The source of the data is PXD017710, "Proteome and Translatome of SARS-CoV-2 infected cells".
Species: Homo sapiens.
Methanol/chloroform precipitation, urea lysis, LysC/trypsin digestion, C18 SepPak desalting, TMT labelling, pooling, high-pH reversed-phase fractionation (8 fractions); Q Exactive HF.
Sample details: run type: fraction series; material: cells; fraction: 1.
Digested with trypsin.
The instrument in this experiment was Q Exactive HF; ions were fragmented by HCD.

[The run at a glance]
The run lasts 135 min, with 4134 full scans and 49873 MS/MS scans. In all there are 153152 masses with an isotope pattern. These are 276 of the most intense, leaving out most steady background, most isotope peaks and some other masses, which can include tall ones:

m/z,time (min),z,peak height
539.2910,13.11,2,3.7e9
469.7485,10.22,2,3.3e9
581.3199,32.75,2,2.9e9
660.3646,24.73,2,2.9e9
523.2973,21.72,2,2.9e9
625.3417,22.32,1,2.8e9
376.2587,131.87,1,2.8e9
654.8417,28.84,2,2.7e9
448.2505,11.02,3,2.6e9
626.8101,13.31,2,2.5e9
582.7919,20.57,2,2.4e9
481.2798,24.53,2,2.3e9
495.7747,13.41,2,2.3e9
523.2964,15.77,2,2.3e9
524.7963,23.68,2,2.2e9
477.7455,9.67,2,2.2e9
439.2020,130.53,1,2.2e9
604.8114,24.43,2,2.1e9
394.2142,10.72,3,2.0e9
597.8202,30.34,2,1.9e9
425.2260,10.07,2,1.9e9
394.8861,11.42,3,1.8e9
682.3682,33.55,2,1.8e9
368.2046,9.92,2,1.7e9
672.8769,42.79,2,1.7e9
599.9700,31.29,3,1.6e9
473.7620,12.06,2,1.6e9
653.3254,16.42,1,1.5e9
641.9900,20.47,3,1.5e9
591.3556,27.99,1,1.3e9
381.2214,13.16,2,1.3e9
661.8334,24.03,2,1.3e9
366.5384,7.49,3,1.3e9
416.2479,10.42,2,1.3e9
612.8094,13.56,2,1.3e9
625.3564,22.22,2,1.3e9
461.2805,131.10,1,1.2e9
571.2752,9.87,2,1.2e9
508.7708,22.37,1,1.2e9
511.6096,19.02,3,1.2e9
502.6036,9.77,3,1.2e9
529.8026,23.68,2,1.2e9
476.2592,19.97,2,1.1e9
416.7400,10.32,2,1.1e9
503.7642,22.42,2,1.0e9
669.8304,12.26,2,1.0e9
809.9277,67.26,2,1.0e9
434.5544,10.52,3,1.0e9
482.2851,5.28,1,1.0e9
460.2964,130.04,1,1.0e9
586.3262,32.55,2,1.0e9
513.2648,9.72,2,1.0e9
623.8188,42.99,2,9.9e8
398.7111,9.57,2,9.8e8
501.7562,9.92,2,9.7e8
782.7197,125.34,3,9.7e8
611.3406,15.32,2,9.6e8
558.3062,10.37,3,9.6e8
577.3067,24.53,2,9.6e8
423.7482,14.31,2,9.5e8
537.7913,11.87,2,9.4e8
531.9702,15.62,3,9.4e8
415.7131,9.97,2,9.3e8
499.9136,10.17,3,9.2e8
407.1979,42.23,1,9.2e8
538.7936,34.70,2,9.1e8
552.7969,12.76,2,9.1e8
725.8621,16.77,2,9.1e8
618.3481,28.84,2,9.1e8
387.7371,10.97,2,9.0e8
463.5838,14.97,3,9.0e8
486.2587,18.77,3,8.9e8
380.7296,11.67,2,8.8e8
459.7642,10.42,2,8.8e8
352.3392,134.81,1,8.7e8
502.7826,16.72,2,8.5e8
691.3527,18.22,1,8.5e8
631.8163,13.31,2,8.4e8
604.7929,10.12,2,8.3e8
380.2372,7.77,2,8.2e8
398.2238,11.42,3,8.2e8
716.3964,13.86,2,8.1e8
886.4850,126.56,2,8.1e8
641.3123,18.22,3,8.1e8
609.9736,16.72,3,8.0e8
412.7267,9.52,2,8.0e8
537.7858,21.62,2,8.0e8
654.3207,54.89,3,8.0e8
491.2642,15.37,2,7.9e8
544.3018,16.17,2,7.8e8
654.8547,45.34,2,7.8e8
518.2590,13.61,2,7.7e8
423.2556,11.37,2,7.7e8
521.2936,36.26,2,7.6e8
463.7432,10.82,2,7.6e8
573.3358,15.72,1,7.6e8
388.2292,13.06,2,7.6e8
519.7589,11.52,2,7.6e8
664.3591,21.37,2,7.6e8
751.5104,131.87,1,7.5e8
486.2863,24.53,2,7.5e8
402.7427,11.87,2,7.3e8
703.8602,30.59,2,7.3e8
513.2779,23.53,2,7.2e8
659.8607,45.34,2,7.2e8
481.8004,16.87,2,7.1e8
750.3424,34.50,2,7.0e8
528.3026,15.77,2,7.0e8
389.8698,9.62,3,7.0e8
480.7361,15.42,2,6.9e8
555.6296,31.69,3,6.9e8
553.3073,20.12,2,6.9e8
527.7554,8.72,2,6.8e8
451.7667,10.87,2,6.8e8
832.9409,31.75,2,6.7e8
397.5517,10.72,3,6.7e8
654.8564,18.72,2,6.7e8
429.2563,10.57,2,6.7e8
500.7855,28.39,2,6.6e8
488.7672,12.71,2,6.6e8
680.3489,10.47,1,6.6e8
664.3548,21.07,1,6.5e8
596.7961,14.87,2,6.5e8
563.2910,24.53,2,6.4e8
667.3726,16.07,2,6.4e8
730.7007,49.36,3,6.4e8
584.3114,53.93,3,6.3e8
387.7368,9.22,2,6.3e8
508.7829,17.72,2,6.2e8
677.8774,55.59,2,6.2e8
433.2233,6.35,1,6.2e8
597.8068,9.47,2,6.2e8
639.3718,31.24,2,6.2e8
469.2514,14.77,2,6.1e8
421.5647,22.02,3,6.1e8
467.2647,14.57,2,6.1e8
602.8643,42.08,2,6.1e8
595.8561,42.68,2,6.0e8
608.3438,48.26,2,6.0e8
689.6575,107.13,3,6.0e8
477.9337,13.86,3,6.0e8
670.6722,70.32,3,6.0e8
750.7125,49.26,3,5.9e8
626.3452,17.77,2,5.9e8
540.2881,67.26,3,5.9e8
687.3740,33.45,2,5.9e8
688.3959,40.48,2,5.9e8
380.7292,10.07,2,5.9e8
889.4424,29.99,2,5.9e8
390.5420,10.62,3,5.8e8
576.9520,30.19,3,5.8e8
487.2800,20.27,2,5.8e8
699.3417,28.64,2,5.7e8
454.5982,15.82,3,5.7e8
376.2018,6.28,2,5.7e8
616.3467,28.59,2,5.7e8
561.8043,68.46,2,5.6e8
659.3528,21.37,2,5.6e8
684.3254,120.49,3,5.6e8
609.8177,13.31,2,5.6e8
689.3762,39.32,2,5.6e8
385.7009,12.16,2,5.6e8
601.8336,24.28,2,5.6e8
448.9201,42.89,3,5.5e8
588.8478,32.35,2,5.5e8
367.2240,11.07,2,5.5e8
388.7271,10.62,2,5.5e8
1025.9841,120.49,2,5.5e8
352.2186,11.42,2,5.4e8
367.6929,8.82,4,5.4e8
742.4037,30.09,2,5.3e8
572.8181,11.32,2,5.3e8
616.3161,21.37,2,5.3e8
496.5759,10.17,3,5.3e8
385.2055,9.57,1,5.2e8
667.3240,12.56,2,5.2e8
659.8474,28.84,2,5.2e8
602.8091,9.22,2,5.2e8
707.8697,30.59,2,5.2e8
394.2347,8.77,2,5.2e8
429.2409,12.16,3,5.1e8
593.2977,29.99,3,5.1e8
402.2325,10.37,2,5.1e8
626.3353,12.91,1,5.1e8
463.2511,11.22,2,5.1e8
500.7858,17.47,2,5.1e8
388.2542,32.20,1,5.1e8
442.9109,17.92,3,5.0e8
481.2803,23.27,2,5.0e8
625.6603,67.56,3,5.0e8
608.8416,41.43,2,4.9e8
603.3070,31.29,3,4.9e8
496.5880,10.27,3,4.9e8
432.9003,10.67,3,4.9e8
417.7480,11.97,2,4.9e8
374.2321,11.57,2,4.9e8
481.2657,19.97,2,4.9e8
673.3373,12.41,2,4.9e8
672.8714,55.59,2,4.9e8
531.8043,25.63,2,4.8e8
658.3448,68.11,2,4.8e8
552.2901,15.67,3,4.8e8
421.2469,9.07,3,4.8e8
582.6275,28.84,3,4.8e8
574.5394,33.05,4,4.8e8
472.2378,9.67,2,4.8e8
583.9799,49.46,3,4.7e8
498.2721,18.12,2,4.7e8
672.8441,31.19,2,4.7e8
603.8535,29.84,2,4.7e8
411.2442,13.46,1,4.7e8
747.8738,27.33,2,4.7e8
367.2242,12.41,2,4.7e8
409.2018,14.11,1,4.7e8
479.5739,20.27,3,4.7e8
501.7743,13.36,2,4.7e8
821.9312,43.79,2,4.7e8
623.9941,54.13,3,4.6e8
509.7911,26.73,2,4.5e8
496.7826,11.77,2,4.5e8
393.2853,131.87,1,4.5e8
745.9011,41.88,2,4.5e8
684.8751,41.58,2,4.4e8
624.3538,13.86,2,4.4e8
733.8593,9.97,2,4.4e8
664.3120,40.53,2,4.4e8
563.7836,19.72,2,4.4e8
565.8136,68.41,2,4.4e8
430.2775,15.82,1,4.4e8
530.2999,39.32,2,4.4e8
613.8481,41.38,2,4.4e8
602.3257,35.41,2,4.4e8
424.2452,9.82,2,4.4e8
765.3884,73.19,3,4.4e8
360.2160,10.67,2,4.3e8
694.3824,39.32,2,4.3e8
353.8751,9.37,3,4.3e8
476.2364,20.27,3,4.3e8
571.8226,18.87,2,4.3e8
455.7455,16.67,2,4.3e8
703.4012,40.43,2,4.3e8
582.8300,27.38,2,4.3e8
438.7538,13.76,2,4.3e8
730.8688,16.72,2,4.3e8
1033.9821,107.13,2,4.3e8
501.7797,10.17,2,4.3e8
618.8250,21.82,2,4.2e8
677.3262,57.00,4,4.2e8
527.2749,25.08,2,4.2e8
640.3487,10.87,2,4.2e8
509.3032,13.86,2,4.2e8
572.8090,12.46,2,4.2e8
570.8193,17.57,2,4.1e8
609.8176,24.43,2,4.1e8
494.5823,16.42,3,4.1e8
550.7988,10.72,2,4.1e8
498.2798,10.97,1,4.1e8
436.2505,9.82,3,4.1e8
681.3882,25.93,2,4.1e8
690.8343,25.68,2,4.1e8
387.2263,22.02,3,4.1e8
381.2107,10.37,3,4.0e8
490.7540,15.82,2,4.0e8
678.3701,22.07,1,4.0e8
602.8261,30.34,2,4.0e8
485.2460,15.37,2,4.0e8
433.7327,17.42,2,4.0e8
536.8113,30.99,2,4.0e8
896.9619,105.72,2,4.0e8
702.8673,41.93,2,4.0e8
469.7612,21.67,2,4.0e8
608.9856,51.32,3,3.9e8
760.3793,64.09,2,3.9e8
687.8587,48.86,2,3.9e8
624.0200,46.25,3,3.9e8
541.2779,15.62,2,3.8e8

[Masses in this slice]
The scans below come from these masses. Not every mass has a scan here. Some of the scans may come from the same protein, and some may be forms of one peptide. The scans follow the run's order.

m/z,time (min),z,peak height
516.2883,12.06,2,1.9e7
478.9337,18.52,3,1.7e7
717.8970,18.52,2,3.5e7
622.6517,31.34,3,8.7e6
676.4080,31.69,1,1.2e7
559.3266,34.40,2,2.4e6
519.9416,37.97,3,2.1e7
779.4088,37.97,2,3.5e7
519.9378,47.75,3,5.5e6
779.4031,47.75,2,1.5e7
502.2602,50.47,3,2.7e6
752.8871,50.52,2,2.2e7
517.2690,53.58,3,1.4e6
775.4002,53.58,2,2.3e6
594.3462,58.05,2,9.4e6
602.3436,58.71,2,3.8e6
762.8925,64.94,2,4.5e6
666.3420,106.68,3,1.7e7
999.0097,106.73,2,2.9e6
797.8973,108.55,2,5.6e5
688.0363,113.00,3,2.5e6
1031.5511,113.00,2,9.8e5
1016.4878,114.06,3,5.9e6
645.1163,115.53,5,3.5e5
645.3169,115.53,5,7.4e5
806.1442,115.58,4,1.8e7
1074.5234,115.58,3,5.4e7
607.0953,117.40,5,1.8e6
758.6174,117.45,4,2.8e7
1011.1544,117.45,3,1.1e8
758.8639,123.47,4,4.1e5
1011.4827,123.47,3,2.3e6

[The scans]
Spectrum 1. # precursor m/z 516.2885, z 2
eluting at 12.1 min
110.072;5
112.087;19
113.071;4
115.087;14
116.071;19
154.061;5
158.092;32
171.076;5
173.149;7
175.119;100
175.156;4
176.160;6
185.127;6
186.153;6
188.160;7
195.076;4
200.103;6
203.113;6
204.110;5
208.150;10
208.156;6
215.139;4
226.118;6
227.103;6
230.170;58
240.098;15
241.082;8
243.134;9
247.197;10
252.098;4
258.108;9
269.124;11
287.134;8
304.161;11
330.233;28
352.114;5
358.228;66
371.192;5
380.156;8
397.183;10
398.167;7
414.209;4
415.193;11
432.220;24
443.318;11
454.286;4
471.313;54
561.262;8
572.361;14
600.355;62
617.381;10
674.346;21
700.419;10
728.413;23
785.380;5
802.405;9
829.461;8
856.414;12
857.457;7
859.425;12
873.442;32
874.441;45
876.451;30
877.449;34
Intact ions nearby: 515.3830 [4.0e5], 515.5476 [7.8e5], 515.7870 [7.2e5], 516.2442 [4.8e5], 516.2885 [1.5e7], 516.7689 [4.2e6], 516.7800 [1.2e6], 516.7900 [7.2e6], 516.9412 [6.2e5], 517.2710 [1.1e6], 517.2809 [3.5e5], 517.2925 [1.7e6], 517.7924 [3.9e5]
Labelled peaks: no ion series assigned
Sequence: unknown

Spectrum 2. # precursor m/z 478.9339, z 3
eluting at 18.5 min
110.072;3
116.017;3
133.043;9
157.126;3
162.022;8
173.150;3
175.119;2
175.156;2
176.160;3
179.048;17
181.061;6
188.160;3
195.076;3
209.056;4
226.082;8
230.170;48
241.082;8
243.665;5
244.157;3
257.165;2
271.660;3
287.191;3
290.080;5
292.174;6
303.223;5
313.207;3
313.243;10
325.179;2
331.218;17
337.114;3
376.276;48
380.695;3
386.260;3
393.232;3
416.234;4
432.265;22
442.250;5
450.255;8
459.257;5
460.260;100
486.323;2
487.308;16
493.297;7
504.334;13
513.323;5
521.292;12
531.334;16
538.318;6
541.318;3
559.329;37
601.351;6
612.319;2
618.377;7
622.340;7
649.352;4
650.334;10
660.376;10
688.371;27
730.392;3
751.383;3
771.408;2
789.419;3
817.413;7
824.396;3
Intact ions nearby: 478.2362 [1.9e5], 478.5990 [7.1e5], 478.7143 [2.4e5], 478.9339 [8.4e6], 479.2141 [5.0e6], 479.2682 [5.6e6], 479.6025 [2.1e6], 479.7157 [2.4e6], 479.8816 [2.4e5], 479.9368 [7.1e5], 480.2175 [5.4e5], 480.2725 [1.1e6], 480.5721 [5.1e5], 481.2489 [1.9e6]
Labelled peaks:
376.28 → y1
504.33 → y2
618.38 → y3
331.22 → b1
460.26 → b2
559.33 → b3
688.37 → b4
817.41 → b5
486.32 → y2-H2O
487.31 → y2-NH3
244.16 → y2-NH3 2+
601.35 → y3-NH3
730.39 → y4-NH3
442.25 → b2-H2O
541.32 → b3-H2O
303.22 → a1
432.27 → a2
531.33 → a3
660.38 → a4
789.42 → a5
230.17 → intact tag
Sequence: (tmt)-TEVEENQK(tmt) [high, 99%]

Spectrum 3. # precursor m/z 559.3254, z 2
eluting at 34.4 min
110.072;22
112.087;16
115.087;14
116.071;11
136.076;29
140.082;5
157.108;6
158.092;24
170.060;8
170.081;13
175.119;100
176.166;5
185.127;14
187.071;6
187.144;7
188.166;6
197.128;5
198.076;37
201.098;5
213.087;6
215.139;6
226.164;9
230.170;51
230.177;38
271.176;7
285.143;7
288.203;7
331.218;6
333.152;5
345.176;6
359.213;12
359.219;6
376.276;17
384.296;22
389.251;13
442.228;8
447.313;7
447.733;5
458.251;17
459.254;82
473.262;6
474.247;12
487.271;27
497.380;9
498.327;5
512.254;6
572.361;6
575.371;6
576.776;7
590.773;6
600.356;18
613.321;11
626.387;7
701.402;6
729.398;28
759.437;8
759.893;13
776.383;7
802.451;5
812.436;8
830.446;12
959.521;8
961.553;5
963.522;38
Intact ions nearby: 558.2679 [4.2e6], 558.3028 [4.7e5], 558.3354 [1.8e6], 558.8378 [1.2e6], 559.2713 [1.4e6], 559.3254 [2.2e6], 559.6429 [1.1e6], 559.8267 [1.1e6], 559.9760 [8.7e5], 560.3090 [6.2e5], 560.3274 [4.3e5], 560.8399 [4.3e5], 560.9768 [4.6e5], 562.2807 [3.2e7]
Labelled peaks:
175.12 → y1
288.20 → y2
389.25 → y3
759.44 → y6
359.21 → b1
487.27 → b2
600.36 → b3
729.40 → b4
830.45 → b5
157.11 → y1-H2O
158.09 → y1-NH3
271.18 → y2-NH3
812.44 → b5-H2O
331.22 → a1
572.36 → a3
701.40 → a4
802.45 → a5
112.09 → imm. R-NH3
230.17 → intact tag
Sequence: (tmt)-EQLETLR [low, 50%]; or (tmt)-EQIETLR [low, 50%]

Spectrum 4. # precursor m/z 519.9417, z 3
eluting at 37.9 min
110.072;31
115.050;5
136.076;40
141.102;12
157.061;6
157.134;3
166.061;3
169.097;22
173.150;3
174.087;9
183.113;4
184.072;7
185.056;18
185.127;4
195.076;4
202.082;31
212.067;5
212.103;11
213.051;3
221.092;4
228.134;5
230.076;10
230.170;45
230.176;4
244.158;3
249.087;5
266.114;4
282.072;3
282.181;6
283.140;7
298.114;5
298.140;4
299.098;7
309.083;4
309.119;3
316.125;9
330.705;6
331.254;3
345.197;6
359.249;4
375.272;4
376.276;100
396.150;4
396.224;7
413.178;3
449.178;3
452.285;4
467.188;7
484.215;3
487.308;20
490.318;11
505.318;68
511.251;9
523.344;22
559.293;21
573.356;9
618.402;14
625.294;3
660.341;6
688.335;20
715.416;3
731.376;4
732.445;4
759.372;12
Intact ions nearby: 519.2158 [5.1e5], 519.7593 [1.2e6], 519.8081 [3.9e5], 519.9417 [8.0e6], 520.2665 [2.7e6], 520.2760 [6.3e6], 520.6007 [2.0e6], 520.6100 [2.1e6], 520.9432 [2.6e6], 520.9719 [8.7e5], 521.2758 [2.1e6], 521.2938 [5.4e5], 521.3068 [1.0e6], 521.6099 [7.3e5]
Labelled peaks:
376.28 → y1
505.32 → y2
618.40 → y3
732.45 → y4
202.08 → b2
316.13 → b3
413.18 → b4
484.22 → b5
359.25 → y1-NH3
487.31 → y2-H2O
244.16 → y2-H2O 2+
715.42 → y4-NH3
184.07 → b2-H2O
185.06 → b2-NH3
298.11 → b3-H2O
299.10 → b3-NH3
396.15 → b4-NH3
467.19 → b5-NH3
174.09 → a2
141.10 → int PA-CO
157.13 → int AL-CO
169.10 → int PA
185.13 → int AL
212.10 → int NP
228.13 → int LN
230.08 → int ND
282.18 → int PAL
283.14 → int NPA
396.22 → int NPAL
511.25 → int PALND
625.29 → int PALNDN
230.17 → intact tag
Sequence: NSNPALNDNLEK(tmt) [high, 99%]

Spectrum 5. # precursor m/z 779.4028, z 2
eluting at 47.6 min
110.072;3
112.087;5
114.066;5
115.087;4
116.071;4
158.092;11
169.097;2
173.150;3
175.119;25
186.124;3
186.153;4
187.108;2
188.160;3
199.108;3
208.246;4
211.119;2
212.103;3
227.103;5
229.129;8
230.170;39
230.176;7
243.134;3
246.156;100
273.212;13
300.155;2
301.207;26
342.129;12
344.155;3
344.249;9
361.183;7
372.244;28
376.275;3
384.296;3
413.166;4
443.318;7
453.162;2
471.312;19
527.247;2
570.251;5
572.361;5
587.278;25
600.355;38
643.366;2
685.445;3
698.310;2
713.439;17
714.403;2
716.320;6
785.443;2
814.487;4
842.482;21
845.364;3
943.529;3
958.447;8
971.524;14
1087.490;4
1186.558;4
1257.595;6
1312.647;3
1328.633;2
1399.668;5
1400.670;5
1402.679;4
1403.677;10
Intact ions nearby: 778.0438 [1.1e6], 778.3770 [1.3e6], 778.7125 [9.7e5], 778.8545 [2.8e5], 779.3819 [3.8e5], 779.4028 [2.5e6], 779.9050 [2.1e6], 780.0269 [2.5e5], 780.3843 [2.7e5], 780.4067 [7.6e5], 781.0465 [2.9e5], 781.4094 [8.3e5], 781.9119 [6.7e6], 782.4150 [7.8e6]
Labelled peaks:
175.12 → y1
246.16 → y2
361.18 → y3
587.28 → y5
716.32 → y6
845.36 → y7
958.45 → y8
1087.49 → y9
1186.56 → y10
1257.60 → y11
301.21 → b1
372.24 → b2
471.31 → b3
600.36 → b4
713.44 → b5
842.48 → b6
971.52 → b7
1312.65 → b10
158.09 → y1-NH3
229.13 → y2-NH3
344.16 → y3-NH3
570.25 → y5-NH3
698.31 → y6-H2O
273.21 → a1
344.25 → a2
443.32 → a3
572.36 → a4
685.45 → a5
814.49 → a6
943.53 → a7
199.11 → int EP-CO
227.10 → int EP
243.13 → int EL
300.16 → int AVE
342.13 → int PED
413.17 → int PEDA
112.09 → imm. R-NH3
230.17 → intact tag
Sequence: (tmt)-AAVELEEPEDAR [high, 99%]

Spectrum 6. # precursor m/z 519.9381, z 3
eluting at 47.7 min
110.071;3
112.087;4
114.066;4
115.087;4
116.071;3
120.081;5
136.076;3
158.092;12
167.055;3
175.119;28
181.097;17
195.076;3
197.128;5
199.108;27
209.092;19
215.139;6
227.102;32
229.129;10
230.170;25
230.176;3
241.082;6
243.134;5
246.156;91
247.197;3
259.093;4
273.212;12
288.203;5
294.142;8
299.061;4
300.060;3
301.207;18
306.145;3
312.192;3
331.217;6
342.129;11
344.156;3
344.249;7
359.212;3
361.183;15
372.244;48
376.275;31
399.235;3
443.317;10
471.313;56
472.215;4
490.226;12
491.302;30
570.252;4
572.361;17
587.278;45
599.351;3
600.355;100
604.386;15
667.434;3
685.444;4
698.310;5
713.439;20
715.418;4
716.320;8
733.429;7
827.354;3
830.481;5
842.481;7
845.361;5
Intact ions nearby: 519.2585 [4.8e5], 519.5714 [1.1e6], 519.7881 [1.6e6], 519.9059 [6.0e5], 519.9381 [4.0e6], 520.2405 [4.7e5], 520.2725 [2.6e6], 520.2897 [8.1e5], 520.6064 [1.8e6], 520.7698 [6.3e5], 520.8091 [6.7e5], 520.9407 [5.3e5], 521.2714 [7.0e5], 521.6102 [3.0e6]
The same neutral mass as scan 5, at another charge and at about the same time. Recurring here: that scan's b5, b6, y1, y2, y3, y5, y6 and y7.
Labelled peaks:
175.12 → y1
246.16 → y2
361.18 → y3
181.10 → y3 2+
490.23 → y4
587.28 → y5
294.14 → y5 2+
716.32 → y6
845.36 → y7
301.21 → b1
372.24 → b2
471.31 → b3
600.36 → b4
713.44 → b5
842.48 → b6
158.09 → y1-NH3
229.13 → y2-NH3
344.16 → y3-NH3
472.22 → y4-H2O
570.25 → y5-NH3
698.31 → y6-H2O
827.35 → y7-H2O
273.21 → a1
344.25 → a2
443.32 → a3
572.36 → a4
685.44 → a5
199.11 → int EP-CO
209.09 → int EP-H2O
215.14 → int EL-CO
227.10 → int EP
241.08 → int EE-H2O
243.13 → int EL
259.09 → int EE
342.13 → int PED
112.09 → imm. R-NH3
230.17 → intact tag
Sequence: (tmt)-AAVELEEPEDAR [high, 99%]

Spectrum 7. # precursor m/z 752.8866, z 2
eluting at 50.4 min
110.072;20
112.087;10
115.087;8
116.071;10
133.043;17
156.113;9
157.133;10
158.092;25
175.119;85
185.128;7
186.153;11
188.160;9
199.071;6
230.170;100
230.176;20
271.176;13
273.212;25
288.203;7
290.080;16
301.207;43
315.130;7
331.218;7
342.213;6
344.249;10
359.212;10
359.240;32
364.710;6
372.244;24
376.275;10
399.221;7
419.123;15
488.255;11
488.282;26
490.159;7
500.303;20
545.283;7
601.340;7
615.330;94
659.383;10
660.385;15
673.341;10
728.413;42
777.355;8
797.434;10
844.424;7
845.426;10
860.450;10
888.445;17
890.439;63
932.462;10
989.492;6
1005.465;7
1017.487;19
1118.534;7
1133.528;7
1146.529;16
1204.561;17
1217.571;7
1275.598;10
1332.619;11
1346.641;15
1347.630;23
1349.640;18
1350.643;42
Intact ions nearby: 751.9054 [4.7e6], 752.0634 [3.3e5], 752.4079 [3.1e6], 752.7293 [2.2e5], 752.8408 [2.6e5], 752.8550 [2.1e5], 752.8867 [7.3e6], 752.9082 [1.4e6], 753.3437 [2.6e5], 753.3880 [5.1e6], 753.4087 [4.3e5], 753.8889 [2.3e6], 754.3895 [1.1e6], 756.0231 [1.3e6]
Labelled peaks:
175.12 → y1
288.20 → y2
359.24 → y3
488.28 → y4
777.36 → y6
890.44 → y7
1005.47 → y8
1133.53 → y9
1204.56 → y10
301.21 → b1
372.24 → b2
500.30 → b3
615.33 → b4
728.41 → b5
888.45 → b6
1017.49 → b7
1146.53 → b8
1217.57 → b9
158.09 → y1-NH3
271.18 → y2-NH3
342.21 → y3-NH3
273.21 → a1
344.25 → a2
860.45 → a6
989.49 → a7
1118.53 → a8
157.13 → int AL-CO
185.13 → int AL
290.08 → int C(cam)E
315.13 → int AQD
419.12 → int C(cam)EE
490.16 → int C(cam)EEA
112.09 → imm. R-NH3
133.04 → imm. C(cam)
230.17 → intact tag
Sequence: (tmt)-AAQDLC(cam)EEALR [high, 99%]

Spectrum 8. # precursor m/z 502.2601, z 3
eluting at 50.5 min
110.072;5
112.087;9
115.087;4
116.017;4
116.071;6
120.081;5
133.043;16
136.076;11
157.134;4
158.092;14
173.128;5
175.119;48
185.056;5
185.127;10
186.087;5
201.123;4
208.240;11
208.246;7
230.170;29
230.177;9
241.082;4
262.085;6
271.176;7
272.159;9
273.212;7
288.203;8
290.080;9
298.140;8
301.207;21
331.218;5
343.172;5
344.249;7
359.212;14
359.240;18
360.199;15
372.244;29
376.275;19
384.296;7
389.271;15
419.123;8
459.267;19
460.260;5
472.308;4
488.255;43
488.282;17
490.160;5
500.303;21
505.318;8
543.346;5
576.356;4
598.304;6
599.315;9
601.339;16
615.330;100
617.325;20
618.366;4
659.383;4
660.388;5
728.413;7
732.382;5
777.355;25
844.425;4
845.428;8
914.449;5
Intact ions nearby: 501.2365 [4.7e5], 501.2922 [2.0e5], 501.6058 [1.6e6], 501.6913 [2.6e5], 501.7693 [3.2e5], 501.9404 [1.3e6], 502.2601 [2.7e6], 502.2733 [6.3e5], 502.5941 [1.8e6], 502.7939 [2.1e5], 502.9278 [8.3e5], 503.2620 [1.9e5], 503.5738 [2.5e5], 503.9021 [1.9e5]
The same neutral mass as scan 7, at another charge and at about the same time. Shared peaks include scan 7's b3, b4, b5, y1, y2, y3, y4 and y6.
Labelled peaks:
175.12 → y1
288.20 → y2
359.24 → y3
488.28 → y4
617.33 → y5
777.36 → y6
301.21 → b1
372.24 → b2
500.30 → b3
615.33 → b4
728.41 → b5
158.09 → y1-NH3
271.18 → y2-NH3
599.32 → y5-H2O
598.30 → b4-NH3
273.21 → a1
344.25 → a2
472.31 → a3
157.13 → int AL-CO
185.13 → int AL
262.09 → int C(cam)E-CO
290.08 → int C(cam)E
419.12 → int C(cam)EE
490.16 → int C(cam)EEA
112.09 → imm. R-NH3
133.04 → imm. C(cam)
230.17 → intact tag
Sequence: (tmt)-AAQDLC(cam)EEALR [high, 99%]
Likely co-fragmented peptide: (tmt)-EEIQDSLVGQR/3 at m/z 501.61, with y3 360.20, y4 459.27, b2 488.26, b3 601.34, y6 659.38, b5 844.43

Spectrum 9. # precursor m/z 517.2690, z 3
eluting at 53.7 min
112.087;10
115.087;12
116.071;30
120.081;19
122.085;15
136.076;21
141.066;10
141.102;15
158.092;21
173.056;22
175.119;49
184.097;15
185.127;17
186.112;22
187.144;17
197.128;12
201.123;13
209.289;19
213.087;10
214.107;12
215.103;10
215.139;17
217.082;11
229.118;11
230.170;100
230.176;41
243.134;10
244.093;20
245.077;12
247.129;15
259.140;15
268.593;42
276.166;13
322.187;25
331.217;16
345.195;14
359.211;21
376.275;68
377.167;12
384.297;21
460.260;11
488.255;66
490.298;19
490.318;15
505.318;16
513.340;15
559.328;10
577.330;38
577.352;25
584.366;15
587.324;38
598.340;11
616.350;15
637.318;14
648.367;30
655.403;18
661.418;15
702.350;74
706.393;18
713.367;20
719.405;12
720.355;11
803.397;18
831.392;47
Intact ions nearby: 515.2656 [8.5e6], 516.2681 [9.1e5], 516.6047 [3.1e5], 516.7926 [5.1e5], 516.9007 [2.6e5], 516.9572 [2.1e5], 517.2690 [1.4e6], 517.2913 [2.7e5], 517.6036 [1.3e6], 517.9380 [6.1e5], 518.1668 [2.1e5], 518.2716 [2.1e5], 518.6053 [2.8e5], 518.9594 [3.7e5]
Labelled peaks:
175.12 → y1
276.17 → y2
490.30 → y4
577.33 → y5
648.37 → y6
719.41 → y7
359.21 → b1
488.26 → b2
587.32 → b3
702.35 → b4
831.39 → b5
158.09 → y1-NH3
259.14 → y2-NH3
331.22 → a1
460.26 → a2
559.33 → a3
803.40 → a5
112.09 → imm. R-NH3
230.17 → intact tag
Sequence: (tmt)-EEVDEAASTLTR [high, 99%]

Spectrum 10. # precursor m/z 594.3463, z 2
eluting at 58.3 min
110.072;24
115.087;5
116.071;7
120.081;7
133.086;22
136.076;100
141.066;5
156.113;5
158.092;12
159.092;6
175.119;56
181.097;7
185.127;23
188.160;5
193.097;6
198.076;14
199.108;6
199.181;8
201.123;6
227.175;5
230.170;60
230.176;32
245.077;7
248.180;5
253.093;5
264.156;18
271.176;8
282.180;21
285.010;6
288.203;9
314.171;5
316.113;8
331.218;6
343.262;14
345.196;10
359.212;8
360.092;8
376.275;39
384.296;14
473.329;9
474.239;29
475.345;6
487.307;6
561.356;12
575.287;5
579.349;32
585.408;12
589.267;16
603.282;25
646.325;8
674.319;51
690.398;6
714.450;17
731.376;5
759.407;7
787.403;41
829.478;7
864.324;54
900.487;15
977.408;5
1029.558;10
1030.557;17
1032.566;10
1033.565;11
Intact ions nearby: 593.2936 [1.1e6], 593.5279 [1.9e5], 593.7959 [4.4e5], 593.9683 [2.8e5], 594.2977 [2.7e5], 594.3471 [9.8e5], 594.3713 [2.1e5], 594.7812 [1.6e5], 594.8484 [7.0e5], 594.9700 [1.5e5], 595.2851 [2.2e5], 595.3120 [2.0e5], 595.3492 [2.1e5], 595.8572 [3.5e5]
Labelled peaks:
175.12 → y1
288.20 → y2
585.41 → y5
714.45 → y6
829.48 → y7
359.21 → b1
474.24 → b2
603.28 → b3
674.32 → b4
787.40 → b5
900.49 → b6
158.09 → y1-NH3
271.18 → y2-NH3
331.22 → a1
575.29 → a3
646.33 → a4
759.41 → a5
314.17 → int EAL
316.11 → int DEA
230.17 → intact tag
Sequence: (tmt)-EDEALLIR [high, 99%]

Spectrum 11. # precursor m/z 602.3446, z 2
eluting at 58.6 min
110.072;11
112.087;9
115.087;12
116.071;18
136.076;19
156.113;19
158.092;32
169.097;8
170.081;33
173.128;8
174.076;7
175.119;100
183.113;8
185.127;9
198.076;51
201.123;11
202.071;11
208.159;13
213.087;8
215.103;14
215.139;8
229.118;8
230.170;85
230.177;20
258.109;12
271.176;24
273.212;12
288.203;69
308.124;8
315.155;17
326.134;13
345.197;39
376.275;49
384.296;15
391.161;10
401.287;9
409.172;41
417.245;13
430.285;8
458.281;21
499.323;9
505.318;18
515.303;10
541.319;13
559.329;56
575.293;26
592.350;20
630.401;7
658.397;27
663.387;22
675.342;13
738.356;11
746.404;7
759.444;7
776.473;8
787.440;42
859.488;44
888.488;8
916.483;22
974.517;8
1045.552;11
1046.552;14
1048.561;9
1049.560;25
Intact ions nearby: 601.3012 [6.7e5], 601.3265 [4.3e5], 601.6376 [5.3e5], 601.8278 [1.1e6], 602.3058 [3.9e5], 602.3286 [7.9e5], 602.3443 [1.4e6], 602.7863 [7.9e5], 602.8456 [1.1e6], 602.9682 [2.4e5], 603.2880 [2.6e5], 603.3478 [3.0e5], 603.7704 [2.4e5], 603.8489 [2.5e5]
Labelled peaks:
175.12 → y1
288.20 → y2
417.25 → y3
746.40 → y6
859.49 → y7
345.20 → b1
458.28 → b2
559.33 → b3
658.40 → b4
787.44 → b5
916.48 → b6
158.09 → y1-NH3
271.18 → y2-NH3
541.32 → b3-H2O
430.29 → a2
630.40 → a4
759.44 → a5
888.49 → a6
112.09 → imm. R-NH3
230.17 → intact tag
Sequence: (tmt)-DLTVEELR [high, 99%]

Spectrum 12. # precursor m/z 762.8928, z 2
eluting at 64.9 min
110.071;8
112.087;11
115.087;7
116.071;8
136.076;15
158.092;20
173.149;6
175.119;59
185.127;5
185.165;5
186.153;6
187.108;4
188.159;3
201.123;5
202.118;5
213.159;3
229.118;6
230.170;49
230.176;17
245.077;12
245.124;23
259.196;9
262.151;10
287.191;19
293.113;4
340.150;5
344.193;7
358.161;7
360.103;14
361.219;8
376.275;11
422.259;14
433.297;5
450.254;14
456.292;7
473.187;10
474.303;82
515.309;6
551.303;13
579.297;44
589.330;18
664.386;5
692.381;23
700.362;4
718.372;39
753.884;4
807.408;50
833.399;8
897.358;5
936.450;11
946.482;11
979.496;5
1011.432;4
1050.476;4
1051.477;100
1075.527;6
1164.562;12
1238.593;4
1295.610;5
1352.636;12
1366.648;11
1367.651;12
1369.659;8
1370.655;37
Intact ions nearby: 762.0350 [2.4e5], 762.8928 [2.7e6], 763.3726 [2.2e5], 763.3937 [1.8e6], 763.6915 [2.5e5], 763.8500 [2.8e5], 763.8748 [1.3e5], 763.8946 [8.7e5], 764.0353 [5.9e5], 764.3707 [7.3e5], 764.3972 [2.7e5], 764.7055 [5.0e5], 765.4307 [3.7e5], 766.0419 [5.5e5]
Labelled peaks:
175.12 → y1
262.15 → y2
361.22 → y3
474.30 → y4
589.33 → y5
718.37 → y6
833.40 → y7
946.48 → y8
1075.53 → y9
1238.59 → y10
287.19 → b1
450.25 → b2
579.30 → b3
692.38 → b4
807.41 → b5
936.45 → b6
1051.48 → b7
1164.56 → b8
158.09 → y1-NH3
245.12 → y2-NH3
344.19 → y3-NH3
456.29 → y4-H2O
700.36 → y6-H2O
259.20 → a1
422.26 → a2
551.30 → a3
664.39 → a4
753.88 → precursor-H2O 2+
185.17 → int IV-CO
187.11 → int VS
201.12 → int ID-CO
213.16 → int IV
229.12 → int ID
245.08 → int DE
293.11 → int YE
340.15 → int EID-H2O
358.16 → int EID
360.10 → int DED
473.19 → int IDED
112.09 → imm. R-NH3
136.08 → imm. Y
230.17 → intact tag
Sequence: (tmt)-GYEIDEDIVSR [high, 99%]

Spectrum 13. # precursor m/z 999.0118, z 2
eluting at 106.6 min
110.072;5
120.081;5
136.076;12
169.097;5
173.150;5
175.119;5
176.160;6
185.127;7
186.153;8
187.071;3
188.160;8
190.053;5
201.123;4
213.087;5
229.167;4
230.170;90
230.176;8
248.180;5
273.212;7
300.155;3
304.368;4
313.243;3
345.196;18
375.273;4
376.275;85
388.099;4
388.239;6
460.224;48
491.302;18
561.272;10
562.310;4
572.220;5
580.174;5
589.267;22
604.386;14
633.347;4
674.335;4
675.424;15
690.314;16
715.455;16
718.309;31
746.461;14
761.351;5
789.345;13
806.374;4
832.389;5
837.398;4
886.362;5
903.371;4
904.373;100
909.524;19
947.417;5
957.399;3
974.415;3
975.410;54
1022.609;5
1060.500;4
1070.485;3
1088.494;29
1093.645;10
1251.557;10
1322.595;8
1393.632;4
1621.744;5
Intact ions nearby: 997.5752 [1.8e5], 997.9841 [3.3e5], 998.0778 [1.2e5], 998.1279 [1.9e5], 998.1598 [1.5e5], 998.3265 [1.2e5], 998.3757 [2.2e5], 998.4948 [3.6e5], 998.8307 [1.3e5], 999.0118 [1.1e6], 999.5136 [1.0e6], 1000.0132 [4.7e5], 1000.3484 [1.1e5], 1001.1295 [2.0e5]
Labelled peaks:
376.28 → y1
491.30 → y2
604.39 → y3
675.42 → y4
746.46 → y5
909.52 → y6
1022.61 → y7
1093.65 → y8
345.20 → b1
460.22 → b2
589.27 → b3
718.31 → b4
789.35 → b5
904.37 → b6
975.41 → b7
1088.49 → b8
1251.56 → b9
1322.60 → b10
1393.63 → b11
1621.74 → b13
886.36 → b6-H2O
957.40 → b7-H2O
1070.49 → b8-H2O
561.27 → a3
690.31 → a4
761.35 → a5
947.42 → a7
1060.50 → a8
185.13 → int AI
187.07 → int AD
300.16 → int DAI
136.08 → imm. Y
230.17 → intact tag
Sequence: (tmt)-DDEEADAIYAALDK(tmt) [high, 99%]

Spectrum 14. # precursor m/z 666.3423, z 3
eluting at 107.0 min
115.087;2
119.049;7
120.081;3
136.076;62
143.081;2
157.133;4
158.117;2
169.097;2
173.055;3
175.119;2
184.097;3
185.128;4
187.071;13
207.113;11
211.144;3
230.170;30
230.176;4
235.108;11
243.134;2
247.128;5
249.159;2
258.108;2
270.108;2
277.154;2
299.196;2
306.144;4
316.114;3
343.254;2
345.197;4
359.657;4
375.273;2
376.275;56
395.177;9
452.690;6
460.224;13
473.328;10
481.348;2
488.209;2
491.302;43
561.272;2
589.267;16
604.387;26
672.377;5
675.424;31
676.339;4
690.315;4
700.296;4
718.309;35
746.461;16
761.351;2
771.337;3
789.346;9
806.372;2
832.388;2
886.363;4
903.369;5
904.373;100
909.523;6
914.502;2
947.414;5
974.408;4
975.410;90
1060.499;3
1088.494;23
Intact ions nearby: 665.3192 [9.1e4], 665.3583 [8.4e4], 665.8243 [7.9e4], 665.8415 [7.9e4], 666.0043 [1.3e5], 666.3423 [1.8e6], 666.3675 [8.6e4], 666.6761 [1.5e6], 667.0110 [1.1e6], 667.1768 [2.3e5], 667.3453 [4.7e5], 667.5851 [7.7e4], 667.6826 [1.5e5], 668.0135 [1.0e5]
Same neutral mass as scan 13, in a different charge state and at about the same time. The peaks in common include that scan's b7, b8, y1, y2, y3, y4, y5 and y6.
Labelled peaks:
376.28 → y1
491.30 → y2
604.39 → y3
675.42 → y4
746.46 → y5
909.52 → y6
345.20 → b1
460.22 → b2
589.27 → b3
718.31 → b4
789.35 → b5
904.37 → b6
975.41 → b7
1088.49 → b8
700.30 → b4-H2O
771.34 → b5-H2O
886.36 → b6-H2O
561.27 → a3
690.32 → a4
761.35 → a5
947.41 → a7
1060.50 → a8
115.09 → int AA-CO
143.08 → int AA
157.13 → int AI-CO
185.13 → int AI
187.07 → int AD
207.11 → int YA-CO
235.11 → int YA
249.16 → int IY-CO
258.11 → int ADA
277.15 → int IY
306.14 → int YAA
316.11 → int EAD
136.08 → imm. Y
230.17 → intact tag
Sequence: (tmt)-DDEEADAIYAALDK(tmt) [high, 99%]

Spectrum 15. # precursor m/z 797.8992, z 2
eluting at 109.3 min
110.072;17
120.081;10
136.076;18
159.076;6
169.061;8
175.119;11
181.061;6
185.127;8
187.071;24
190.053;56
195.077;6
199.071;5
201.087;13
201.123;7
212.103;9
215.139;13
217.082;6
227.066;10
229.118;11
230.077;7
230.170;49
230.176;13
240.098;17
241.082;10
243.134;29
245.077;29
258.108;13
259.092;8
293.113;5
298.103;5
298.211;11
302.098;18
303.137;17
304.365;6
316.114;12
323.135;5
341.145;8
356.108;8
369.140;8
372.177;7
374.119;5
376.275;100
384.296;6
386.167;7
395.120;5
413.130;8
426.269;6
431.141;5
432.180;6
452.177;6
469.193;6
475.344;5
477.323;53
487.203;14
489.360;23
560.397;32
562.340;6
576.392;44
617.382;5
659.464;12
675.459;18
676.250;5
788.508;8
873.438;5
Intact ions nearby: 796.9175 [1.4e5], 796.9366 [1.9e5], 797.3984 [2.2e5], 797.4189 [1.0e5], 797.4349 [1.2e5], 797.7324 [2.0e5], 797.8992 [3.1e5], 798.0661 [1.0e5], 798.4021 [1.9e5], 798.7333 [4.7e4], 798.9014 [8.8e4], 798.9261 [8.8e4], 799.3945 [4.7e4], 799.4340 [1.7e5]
Labelled peaks:
376.28 → y1
489.36 → y2
560.40 → y3
659.46 → y4
788.51 → y5
190.05 → b1
303.14 → b2
432.18 → b3
676.25 → b5
356.11 → int EED-H2O
372.18 → int LEE
374.12 → int EED
487.20 → int LEED
230.17 → intact tag
Sequence: (ac)-M(ox)LEEDMEVAIK(tmt) [high, 99%]

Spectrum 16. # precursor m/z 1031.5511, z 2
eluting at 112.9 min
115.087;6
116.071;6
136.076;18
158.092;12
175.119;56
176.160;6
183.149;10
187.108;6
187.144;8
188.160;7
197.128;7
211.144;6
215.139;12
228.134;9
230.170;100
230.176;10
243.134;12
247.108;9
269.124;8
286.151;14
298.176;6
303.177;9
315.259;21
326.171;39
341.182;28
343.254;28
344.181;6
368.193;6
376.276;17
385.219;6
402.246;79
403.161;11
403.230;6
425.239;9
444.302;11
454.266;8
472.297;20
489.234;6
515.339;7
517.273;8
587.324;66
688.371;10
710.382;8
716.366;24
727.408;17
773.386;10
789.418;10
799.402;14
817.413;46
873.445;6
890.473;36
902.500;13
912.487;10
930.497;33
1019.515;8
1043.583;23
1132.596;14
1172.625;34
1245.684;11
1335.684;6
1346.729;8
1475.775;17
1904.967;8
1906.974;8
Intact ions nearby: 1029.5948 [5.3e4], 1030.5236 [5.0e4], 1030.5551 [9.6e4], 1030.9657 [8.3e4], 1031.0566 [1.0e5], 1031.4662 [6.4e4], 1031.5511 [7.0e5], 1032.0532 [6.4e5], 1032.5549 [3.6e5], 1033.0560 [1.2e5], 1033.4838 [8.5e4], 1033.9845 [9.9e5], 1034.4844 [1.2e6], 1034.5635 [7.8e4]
Labelled peaks:
175.12 → y1
303.18 → y2
402.25 → y3
517.27 → y4
727.41 → y6
890.47 → y7
1019.52 → y8
1132.60 → y9
1245.68 → y10
1346.73 → y11
1475.78 → y12
343.25 → b1
472.30 → b2
587.32 → b3
716.37 → b4
817.41 → b5
930.50 → b6
1043.58 → b7
1172.63 → b8
1335.68 → b9
158.09 → y1-NH3
286.15 → y2-NH3
385.22 → y3-NH3
710.38 → y6-NH3
873.45 → y7-NH3
799.40 → b5-H2O
912.49 → b6-H2O
315.26 → a1
444.30 → a2
688.37 → a4
789.42 → a5
902.50 → a6
183.15 → int PI-CO
187.14 → int TI-CO
197.13 → int TI-H2O
211.14 → int PI
215.14 → int TI
228.13 → int VQ
243.13 → int LE
326.17 → int PID
344.18 → int ETI
425.24 → int PIDV
489.23 → int YPID
136.08 → imm. Y
230.17 → intact tag
Sequence: (tmt)-LEDETILEYPIDVQR [high, 99%]

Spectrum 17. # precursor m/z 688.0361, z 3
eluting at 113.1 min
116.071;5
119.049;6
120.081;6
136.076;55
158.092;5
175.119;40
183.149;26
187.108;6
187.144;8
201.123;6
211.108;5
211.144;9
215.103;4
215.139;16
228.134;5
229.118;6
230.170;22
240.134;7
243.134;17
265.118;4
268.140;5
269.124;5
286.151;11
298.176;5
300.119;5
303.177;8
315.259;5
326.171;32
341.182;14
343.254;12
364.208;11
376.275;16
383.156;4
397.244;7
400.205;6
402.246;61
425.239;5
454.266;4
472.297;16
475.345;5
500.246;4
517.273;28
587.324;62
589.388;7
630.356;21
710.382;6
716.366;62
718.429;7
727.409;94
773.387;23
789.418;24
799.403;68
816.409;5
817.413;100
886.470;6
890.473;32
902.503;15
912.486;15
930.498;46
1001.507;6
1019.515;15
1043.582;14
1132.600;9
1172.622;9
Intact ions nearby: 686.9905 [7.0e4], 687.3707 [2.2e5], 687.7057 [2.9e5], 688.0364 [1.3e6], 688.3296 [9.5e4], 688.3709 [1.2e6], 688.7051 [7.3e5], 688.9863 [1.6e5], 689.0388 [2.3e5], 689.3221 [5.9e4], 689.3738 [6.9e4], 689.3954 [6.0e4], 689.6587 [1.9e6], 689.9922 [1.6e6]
The same neutral mass as scan 16, in a different charge state and at about the same time. The peaks in common include that scan's y1, y2, y3, y4, y6, y7, y8 and y9.
Labelled peaks:
175.12 → y1
303.18 → y2
402.25 → y3
517.27 → y4
630.36 → y5
727.41 → y6
364.21 → y6 2+
890.47 → y7
1019.52 → y8
1132.60 → y9
343.25 → b1
472.30 → b2
587.32 → b3
716.37 → b4
817.41 → b5
930.50 → b6
1043.58 → b7
1172.62 → b8
158.09 → y1-NH3
286.15 → y2-NH3
500.25 → y4-NH3
710.38 → y6-NH3
1001.51 → y8-H2O
799.40 → b5-H2O
912.49 → b6-H2O
315.26 → a1
789.42 → a5
902.50 → a6
183.15 → int PI-CO
187.11 → int DV-CO
187.14 → int TI-CO
201.12 → int ID-CO
211.14 → int PI
215.10 → int DV
215.14 → int TI
228.13 → int VQ
229.12 → int ID
243.13 → int LE
326.17 → int PID
425.24 → int PIDV
136.08 → imm. Y
230.17 → intact tag
Sequence: (tmt)-LEDETILEYPIDVQR [high, 99%]

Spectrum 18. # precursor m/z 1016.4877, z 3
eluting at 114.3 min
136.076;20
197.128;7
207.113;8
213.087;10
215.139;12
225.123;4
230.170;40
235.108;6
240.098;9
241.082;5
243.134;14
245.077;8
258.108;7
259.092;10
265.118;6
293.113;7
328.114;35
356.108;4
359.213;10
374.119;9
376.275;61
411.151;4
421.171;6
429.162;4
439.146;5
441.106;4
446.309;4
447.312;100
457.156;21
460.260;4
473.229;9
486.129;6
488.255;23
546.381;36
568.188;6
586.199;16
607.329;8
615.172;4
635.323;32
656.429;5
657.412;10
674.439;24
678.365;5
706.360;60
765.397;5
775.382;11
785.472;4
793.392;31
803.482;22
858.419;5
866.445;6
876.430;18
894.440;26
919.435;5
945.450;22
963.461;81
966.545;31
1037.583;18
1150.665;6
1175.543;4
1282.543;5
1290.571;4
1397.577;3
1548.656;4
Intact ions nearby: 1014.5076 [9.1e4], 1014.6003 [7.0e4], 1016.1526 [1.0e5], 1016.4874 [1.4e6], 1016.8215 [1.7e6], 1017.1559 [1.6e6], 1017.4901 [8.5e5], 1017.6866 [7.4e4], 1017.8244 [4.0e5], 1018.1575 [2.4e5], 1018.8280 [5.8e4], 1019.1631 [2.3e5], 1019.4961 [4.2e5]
Labelled peaks:
376.28 → y1
447.31 → y2
546.38 → y3
674.44 → y4
803.48 → y5
966.55 → y6
1037.58 → y7
1150.67 → y8
359.21 → b1
488.26 → b2
635.32 → b3
706.36 → b4
793.39 → b5
894.44 → b6
1282.54 → b9
1397.58 → b10
656.43 → y4-H2O
657.41 → y4-NH3
785.47 → y5-H2O
775.38 → b5-H2O
876.43 → b6-H2O
460.26 → a2
607.33 → a3
678.37 → a4
765.40 → a5
866.45 → a6
207.11 → int AY-CO
215.14 → int EI-CO
225.12 → int EI-H2O
235.11 → int AY
240.10 → int EQ-H2O
241.08 → int EE-H2O
243.13 → int EI
245.08 → int DE
258.11 → int EQ
259.09 → int EE
265.12 → int YE-CO
293.11 → int YE
356.11 → int DEE-H2O
374.12 → int DEE
421.17 → int YEQ
136.08 → imm. Y
230.17 → intact tag
Sequence: (tmt)-EEFASTC(cam)P(ox)DDEEIELAYEQVAK(tmt) [medium, 75%]

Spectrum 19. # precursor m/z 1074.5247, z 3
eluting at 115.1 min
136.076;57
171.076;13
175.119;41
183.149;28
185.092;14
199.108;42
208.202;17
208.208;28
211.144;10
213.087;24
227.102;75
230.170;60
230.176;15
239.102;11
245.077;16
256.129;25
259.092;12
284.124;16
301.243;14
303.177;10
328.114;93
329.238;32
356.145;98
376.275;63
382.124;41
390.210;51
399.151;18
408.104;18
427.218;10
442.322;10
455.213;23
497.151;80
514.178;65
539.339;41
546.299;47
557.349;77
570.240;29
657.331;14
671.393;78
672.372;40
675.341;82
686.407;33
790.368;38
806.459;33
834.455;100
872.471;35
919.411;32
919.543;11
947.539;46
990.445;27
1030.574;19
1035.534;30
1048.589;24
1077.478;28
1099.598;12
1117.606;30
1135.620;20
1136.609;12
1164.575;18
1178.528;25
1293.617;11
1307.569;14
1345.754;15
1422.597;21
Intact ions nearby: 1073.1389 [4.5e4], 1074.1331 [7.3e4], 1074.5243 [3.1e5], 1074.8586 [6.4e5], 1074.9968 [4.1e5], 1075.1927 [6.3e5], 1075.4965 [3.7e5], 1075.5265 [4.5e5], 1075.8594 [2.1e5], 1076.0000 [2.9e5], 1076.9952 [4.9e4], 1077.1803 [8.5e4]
Labelled peaks:
175.12 → y1
303.18 → y2
390.21 → y3
546.30 → y5
675.34 → y6
790.37 → y7
919.41 → y8
990.45 → y9
1077.48 → y10
1178.53 → y11
1307.57 → y12
1422.60 → y13
329.24 → b1
442.32 → b2
557.35 → b3
671.39 → b4
834.46 → b5
947.54 → b6
1048.59 → b7
1135.62 → b8
1345.75 → b10
657.33 → y6-H2O
539.34 → b3-H2O
1030.57 → b7-H2O
1117.61 → b8-H2O
301.24 → a1
806.46 → a5
919.54 → a6
183.15 → int PL-CO
185.09 → int SP
199.11 → int PE-CO
211.14 → int PL
227.10 → int PE
245.08 → int DE
259.09 → int EE
356.15 → int PEE
455.21 → int PEEV
570.24 → int PEEVD
136.08 → imm. Y
230.17 → intact tag
Sequence: (tmt)-VLDNYLTSPLPEEVDETSAEDEGVSQR [high, 99%]

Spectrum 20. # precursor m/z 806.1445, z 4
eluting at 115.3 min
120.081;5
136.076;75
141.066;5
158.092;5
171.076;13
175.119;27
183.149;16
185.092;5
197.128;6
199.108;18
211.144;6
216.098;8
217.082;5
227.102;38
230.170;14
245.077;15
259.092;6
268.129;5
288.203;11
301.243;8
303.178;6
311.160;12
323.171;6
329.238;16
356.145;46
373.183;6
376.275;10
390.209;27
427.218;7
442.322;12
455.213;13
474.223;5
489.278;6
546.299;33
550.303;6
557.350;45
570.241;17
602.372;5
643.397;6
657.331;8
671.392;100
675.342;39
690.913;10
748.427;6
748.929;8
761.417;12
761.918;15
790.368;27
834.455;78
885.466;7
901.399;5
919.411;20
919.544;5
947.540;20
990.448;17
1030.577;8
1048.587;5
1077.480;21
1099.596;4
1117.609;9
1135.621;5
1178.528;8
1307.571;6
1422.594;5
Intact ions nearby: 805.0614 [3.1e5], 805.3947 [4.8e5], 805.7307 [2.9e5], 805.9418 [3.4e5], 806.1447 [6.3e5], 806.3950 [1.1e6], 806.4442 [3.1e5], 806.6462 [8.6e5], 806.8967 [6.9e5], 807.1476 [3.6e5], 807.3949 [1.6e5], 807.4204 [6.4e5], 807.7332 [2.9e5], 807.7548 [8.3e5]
Same neutral mass as scan 19, at another charge and at about the same time. The peaks in common include scan 19's y6, y7, y8, y9, y10, y11, y12 and y13.
Labelled peaks:
175.12 → y1
303.18 → y2
390.21 → y3
489.28 → y4
546.30 → y5
675.34 → y6
790.37 → y7
919.41 → y8
990.45 → y9
1077.48 → y10
1178.53 → y11
1307.57 → y12
1422.59 → y13
329.24 → b1
442.32 → b2
557.35 → b3
671.39 → b4
834.46 → b5
947.54 → b6
1048.59 → b7
1135.62 → b8
158.09 → y1-NH3
373.18 → y3-NH3
657.33 → y6-H2O
901.40 → y8-H2O
1030.58 → b7-H2O
1117.61 → b8-H2O
301.24 → a1
643.40 → a4
919.54 → a6
183.15 → int PL-CO
185.09 → int SP
199.11 → int PE-CO
211.14 → int PL
216.10 → int SQ
217.08 → int DE-CO
227.10 → int PE
245.08 → int DE
259.09 → int EE
356.15 → int PEE
455.21 → int PEEV
570.24 → int PEEVD
136.08 → imm. Y
230.17 → intact tag
Sequence: (tmt)-VLDNYLTSPLPEEVDETSAEDEGVSQR [high, 99%]

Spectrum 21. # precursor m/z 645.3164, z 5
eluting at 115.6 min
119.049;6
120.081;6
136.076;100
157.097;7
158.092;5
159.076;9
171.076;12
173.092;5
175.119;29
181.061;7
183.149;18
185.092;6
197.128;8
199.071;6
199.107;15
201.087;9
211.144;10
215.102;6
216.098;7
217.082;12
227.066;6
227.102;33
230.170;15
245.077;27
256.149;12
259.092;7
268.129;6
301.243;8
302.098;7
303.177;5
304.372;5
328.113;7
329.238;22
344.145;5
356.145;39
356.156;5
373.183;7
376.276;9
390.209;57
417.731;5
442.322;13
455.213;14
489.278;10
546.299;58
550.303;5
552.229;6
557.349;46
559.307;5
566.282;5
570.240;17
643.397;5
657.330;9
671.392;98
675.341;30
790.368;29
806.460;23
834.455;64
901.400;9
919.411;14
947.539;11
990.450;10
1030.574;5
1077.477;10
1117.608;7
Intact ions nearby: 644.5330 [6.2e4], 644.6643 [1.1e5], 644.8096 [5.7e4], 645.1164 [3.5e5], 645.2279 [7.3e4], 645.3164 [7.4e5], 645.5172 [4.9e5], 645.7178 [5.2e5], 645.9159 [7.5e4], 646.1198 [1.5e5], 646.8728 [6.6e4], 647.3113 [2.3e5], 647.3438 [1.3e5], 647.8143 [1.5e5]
Labelled peaks:
175.12 → y1
303.18 → y2
390.21 → y3
489.28 → y4
546.30 → y5
675.34 → y6
790.37 → y7
919.41 → y8
990.45 → y9
1077.48 → y10
329.24 → b1
442.32 → b2
557.35 → b3
671.39 → b4
834.46 → b5
947.54 → b6
158.09 → y1-NH3
373.18 → y3-NH3
657.33 → y6-H2O
901.40 → y8-H2O
1030.57 → b7-H2O
1117.61 → b8-H2O
301.24 → a1
643.40 → a4
806.46 → a5
157.10 → int GV
159.08 → int SA
173.09 → int AE-CO
183.15 → int PL-CO
185.09 → int SP
199.11 → int PE-CO
201.09 → int AE
211.14 → int PL
215.10 → int VD
216.10 → int SQ
217.08 → int DE-CO
227.07 → int DE-H2O
227.10 → int PE
245.08 → int DE
259.09 → int EE
302.10 → int DEG
344.15 → int EVD
356.15 → int PEE
455.21 → int PEEV
566.28 → int PLPEE
570.24 → int PEEVD
136.08 → imm. Y
230.17 → intact tag
Sequence: (tmt)-VLDNYLTSPLPEEVDETSAEDEGVSQR isolated at M+1 [high, 99%]

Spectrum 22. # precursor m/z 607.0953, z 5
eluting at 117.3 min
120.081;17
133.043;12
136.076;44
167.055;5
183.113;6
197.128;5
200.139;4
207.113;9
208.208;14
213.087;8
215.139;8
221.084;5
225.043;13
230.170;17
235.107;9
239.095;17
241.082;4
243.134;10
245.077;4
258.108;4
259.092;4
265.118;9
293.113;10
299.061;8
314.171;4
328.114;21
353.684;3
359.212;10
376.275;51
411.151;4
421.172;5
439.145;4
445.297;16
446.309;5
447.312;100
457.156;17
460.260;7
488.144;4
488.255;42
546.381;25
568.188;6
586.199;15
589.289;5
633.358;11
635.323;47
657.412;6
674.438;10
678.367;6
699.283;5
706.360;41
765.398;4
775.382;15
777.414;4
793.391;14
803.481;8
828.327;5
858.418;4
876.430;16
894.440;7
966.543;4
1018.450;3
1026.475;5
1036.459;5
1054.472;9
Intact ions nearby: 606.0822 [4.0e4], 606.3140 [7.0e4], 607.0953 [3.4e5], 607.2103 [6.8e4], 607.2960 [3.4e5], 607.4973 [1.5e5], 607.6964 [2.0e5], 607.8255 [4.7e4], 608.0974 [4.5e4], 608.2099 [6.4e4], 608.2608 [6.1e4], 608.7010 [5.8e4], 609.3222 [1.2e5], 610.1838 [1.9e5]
Labelled peaks:
376.28 → y1
447.31 → y2
546.38 → y3
674.44 → y4
803.48 → y5
966.54 → y6
359.21 → b1
488.26 → b2
635.32 → b3
706.36 → b4
793.39 → b5
894.44 → b6
1054.47 → b7
657.41 → y4-NH3
775.38 → b5-H2O
876.43 → b6-H2O
1036.46 → b7-H2O
460.26 → a2
678.37 → a4
765.40 → a5
1026.48 → a7
207.11 → int AY-CO
213.09 → int PD
215.14 → int EI-CO
235.11 → int AY
241.08 → int EE-H2O
243.13 → int EI
245.08 → int DE
258.11 → int EQ
259.09 → int EE
265.12 → int YE-CO
293.11 → int YE
314.17 → int ELA
328.11 → int PDD
421.17 → int YEQ
457.16 → int PDDE
488.14 → int C(cam)PDD
586.20 → int PDDEE
699.28 → int PDDEEI
120.08 → imm. F
133.04 → imm. C(cam)
136.08 → imm. Y
230.17 → intact tag
Sequence: (tmt)-EEFASTC(cam)PDDEEIELAYEQVAK(tmt) [high, 99%]

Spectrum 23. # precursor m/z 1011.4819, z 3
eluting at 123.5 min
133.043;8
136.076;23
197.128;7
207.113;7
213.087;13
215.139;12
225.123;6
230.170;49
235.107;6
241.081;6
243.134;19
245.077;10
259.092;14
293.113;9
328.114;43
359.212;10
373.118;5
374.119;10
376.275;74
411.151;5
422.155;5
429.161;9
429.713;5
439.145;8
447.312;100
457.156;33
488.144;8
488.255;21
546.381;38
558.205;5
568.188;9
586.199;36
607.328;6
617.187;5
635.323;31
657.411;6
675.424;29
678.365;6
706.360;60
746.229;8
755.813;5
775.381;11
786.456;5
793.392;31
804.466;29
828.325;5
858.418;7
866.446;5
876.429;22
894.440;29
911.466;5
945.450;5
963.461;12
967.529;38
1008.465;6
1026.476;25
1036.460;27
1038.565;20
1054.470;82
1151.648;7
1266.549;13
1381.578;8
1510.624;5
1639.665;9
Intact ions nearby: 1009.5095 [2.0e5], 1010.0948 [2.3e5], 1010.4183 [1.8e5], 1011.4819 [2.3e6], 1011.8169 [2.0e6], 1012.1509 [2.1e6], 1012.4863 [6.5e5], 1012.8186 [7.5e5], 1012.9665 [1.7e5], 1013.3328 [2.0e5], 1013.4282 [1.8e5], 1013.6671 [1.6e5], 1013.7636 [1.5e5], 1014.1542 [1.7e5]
Relative to scan 22, the neutral mass is about 0.98 Da heavier. Recurring here: that scan's b3, b4, b5, b6, b7, y1, y2 and y3. Shifted by that mass: scan 22's y4 to 675.42, y5 to 804.47, y6 to 967.53.
Labelled peaks:
376.28 → y1
447.31 → y2
546.38 → y3
675.42 → y4
804.47 → y5
967.53 → y6
1038.57 → y7
1151.65 → y8
359.21 → b1
488.26 → b2
635.32 → b3
706.36 → b4
793.39 → b5
894.44 → b6
1054.47 → b7
1266.55 → b9
1381.58 → b10
1510.62 → b11
1639.67 → b12
657.41 → y4-H2O
786.46 → y5-H2O
775.38 → b5-H2O
876.43 → b6-H2O
1036.46 → b7-H2O
607.33 → a3
678.37 → a4
866.45 → a6
1026.48 → a7
207.11 → int AY-CO
213.09 → int PD
215.14 → int EI-CO
225.12 → int EI-H2O
235.11 → int AY
241.08 → int EE-H2O
243.13 → int EI
245.08 → int DE
259.09 → int EE
293.11 → int YE
328.11 → int PDD
373.12 → int C(cam)PD
374.12 → int DEE
422.16 → int YEQ(deam)
457.16 → int PDDE
488.14 → int C(cam)PDD
586.20 → int PDDEE
133.04 → imm. C(cam)
136.08 → imm. Y
230.17 → intact tag
Sequence: (tmt)-EEFASTC(cam)PDDEEIELAYEQ(deam)VAK(tmt) [high, 99%]

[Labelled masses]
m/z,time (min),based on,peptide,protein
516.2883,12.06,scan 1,no label,-
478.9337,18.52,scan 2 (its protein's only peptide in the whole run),(tmt)-TEVEENQK(tmt),UGGT1 (rests on one peptide)
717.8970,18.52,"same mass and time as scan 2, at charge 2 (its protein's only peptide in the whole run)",(tmt)-TEVEENQK(tmt),UGGT1 (rests on one peptide)
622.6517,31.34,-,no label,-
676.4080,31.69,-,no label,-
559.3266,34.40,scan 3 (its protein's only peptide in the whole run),(tmt)-EQLETLR (I or L uncertain),NCAPH2 (or a close relative) (rests on one peptide)
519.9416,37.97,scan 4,NSNPALNDNLEK(tmt),CLIC1
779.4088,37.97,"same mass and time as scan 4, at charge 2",NSNPALNDNLEK(tmt),CLIC1
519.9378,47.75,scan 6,(tmt)-AAVELEEPEDAR,PRPF6
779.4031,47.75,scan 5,(tmt)-AAVELEEPEDAR,PRPF6
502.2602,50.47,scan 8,(tmt)-AAQDLC(cam)EEALR,PRPF6
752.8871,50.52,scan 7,(tmt)-AAQDLC(cam)EEALR,PRPF6
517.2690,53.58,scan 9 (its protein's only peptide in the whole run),(tmt)-EEVDEAASTLTR,FBXO4 (rests on one peptide)
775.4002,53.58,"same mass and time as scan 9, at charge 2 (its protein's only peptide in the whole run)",(tmt)-EEVDEAASTLTR,FBXO4 (rests on one peptide)
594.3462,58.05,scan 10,(tmt)-EDEALLIR,MYO5B
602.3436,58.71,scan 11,(tmt)-DLTVEELR,UEVLD
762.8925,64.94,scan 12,(tmt)-GYEIDEDIVSR,TOR1A
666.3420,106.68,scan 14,(tmt)-DDEEADAIYAALDK(tmt),PRPF6
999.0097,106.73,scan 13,(tmt)-DDEEADAIYAALDK(tmt),PRPF6
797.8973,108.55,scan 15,(ac)-M(ox)LEEDMEVAIK(tmt),RAB23
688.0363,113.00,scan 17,(tmt)-LEDETILEYPIDVQR,MYO5B
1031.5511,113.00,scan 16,(tmt)-LEDETILEYPIDVQR,MYO5B
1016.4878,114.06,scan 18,(tmt)-EEFASTC(cam)P(ox)DDEEIELAYEQVAK(tmt) (uncertain),"CLIC1, if the peptide is right"
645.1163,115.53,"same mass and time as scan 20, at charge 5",(tmt)-VLDNYLTSPLPEEVDETSAEDEGVSQR,CLIC1
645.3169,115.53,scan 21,(tmt)-VLDNYLTSPLPEEVDETSAEDEGVSQR isolated at M+1,CLIC1
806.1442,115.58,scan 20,(tmt)-VLDNYLTSPLPEEVDETSAEDEGVSQR,CLIC1
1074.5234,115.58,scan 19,(tmt)-VLDNYLTSPLPEEVDETSAEDEGVSQR,CLIC1
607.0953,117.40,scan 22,(tmt)-EEFASTC(cam)PDDEEIELAYEQVAK(tmt),CLIC1
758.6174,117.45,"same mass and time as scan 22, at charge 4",(tmt)-EEFASTC(cam)PDDEEIELAYEQVAK(tmt),CLIC1
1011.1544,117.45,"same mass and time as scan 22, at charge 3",(tmt)-EEFASTC(cam)PDDEEIELAYEQVAK(tmt),CLIC1
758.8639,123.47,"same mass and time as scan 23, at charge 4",(tmt)-EEFASTC(cam)PDDEEIELAYEQ(deam)VAK(tmt),CLIC1
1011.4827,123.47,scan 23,(tmt)-EEFASTC(cam)PDDEEIELAYEQ(deam)VAK(tmt),CLIC1

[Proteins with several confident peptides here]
- Scans 4, 19, 20, 21, 22 and 23: 3 peptides of Chloride intracellular channel protein 1 (CLIC1, O00299). These scans cover residues 120-131, 139-165 and 217-238 of its 241 residues. Scan 18 may belong here too.
- Scans 5, 6, 7, 8, 13 and 14: 3 peptides of Pre-mRNA-processing factor 6 (PRPF6, O94906). These scans cover residues 97-110, 409-420 and 693-703 of its 941 residues.
- Scans 10, 16 and 17: 2 peptides of Unconventional myosin-Vb (MYO5B, Q9ULV0). These scans cover residues 42-56 and 1475-1482 of its 1848 residues.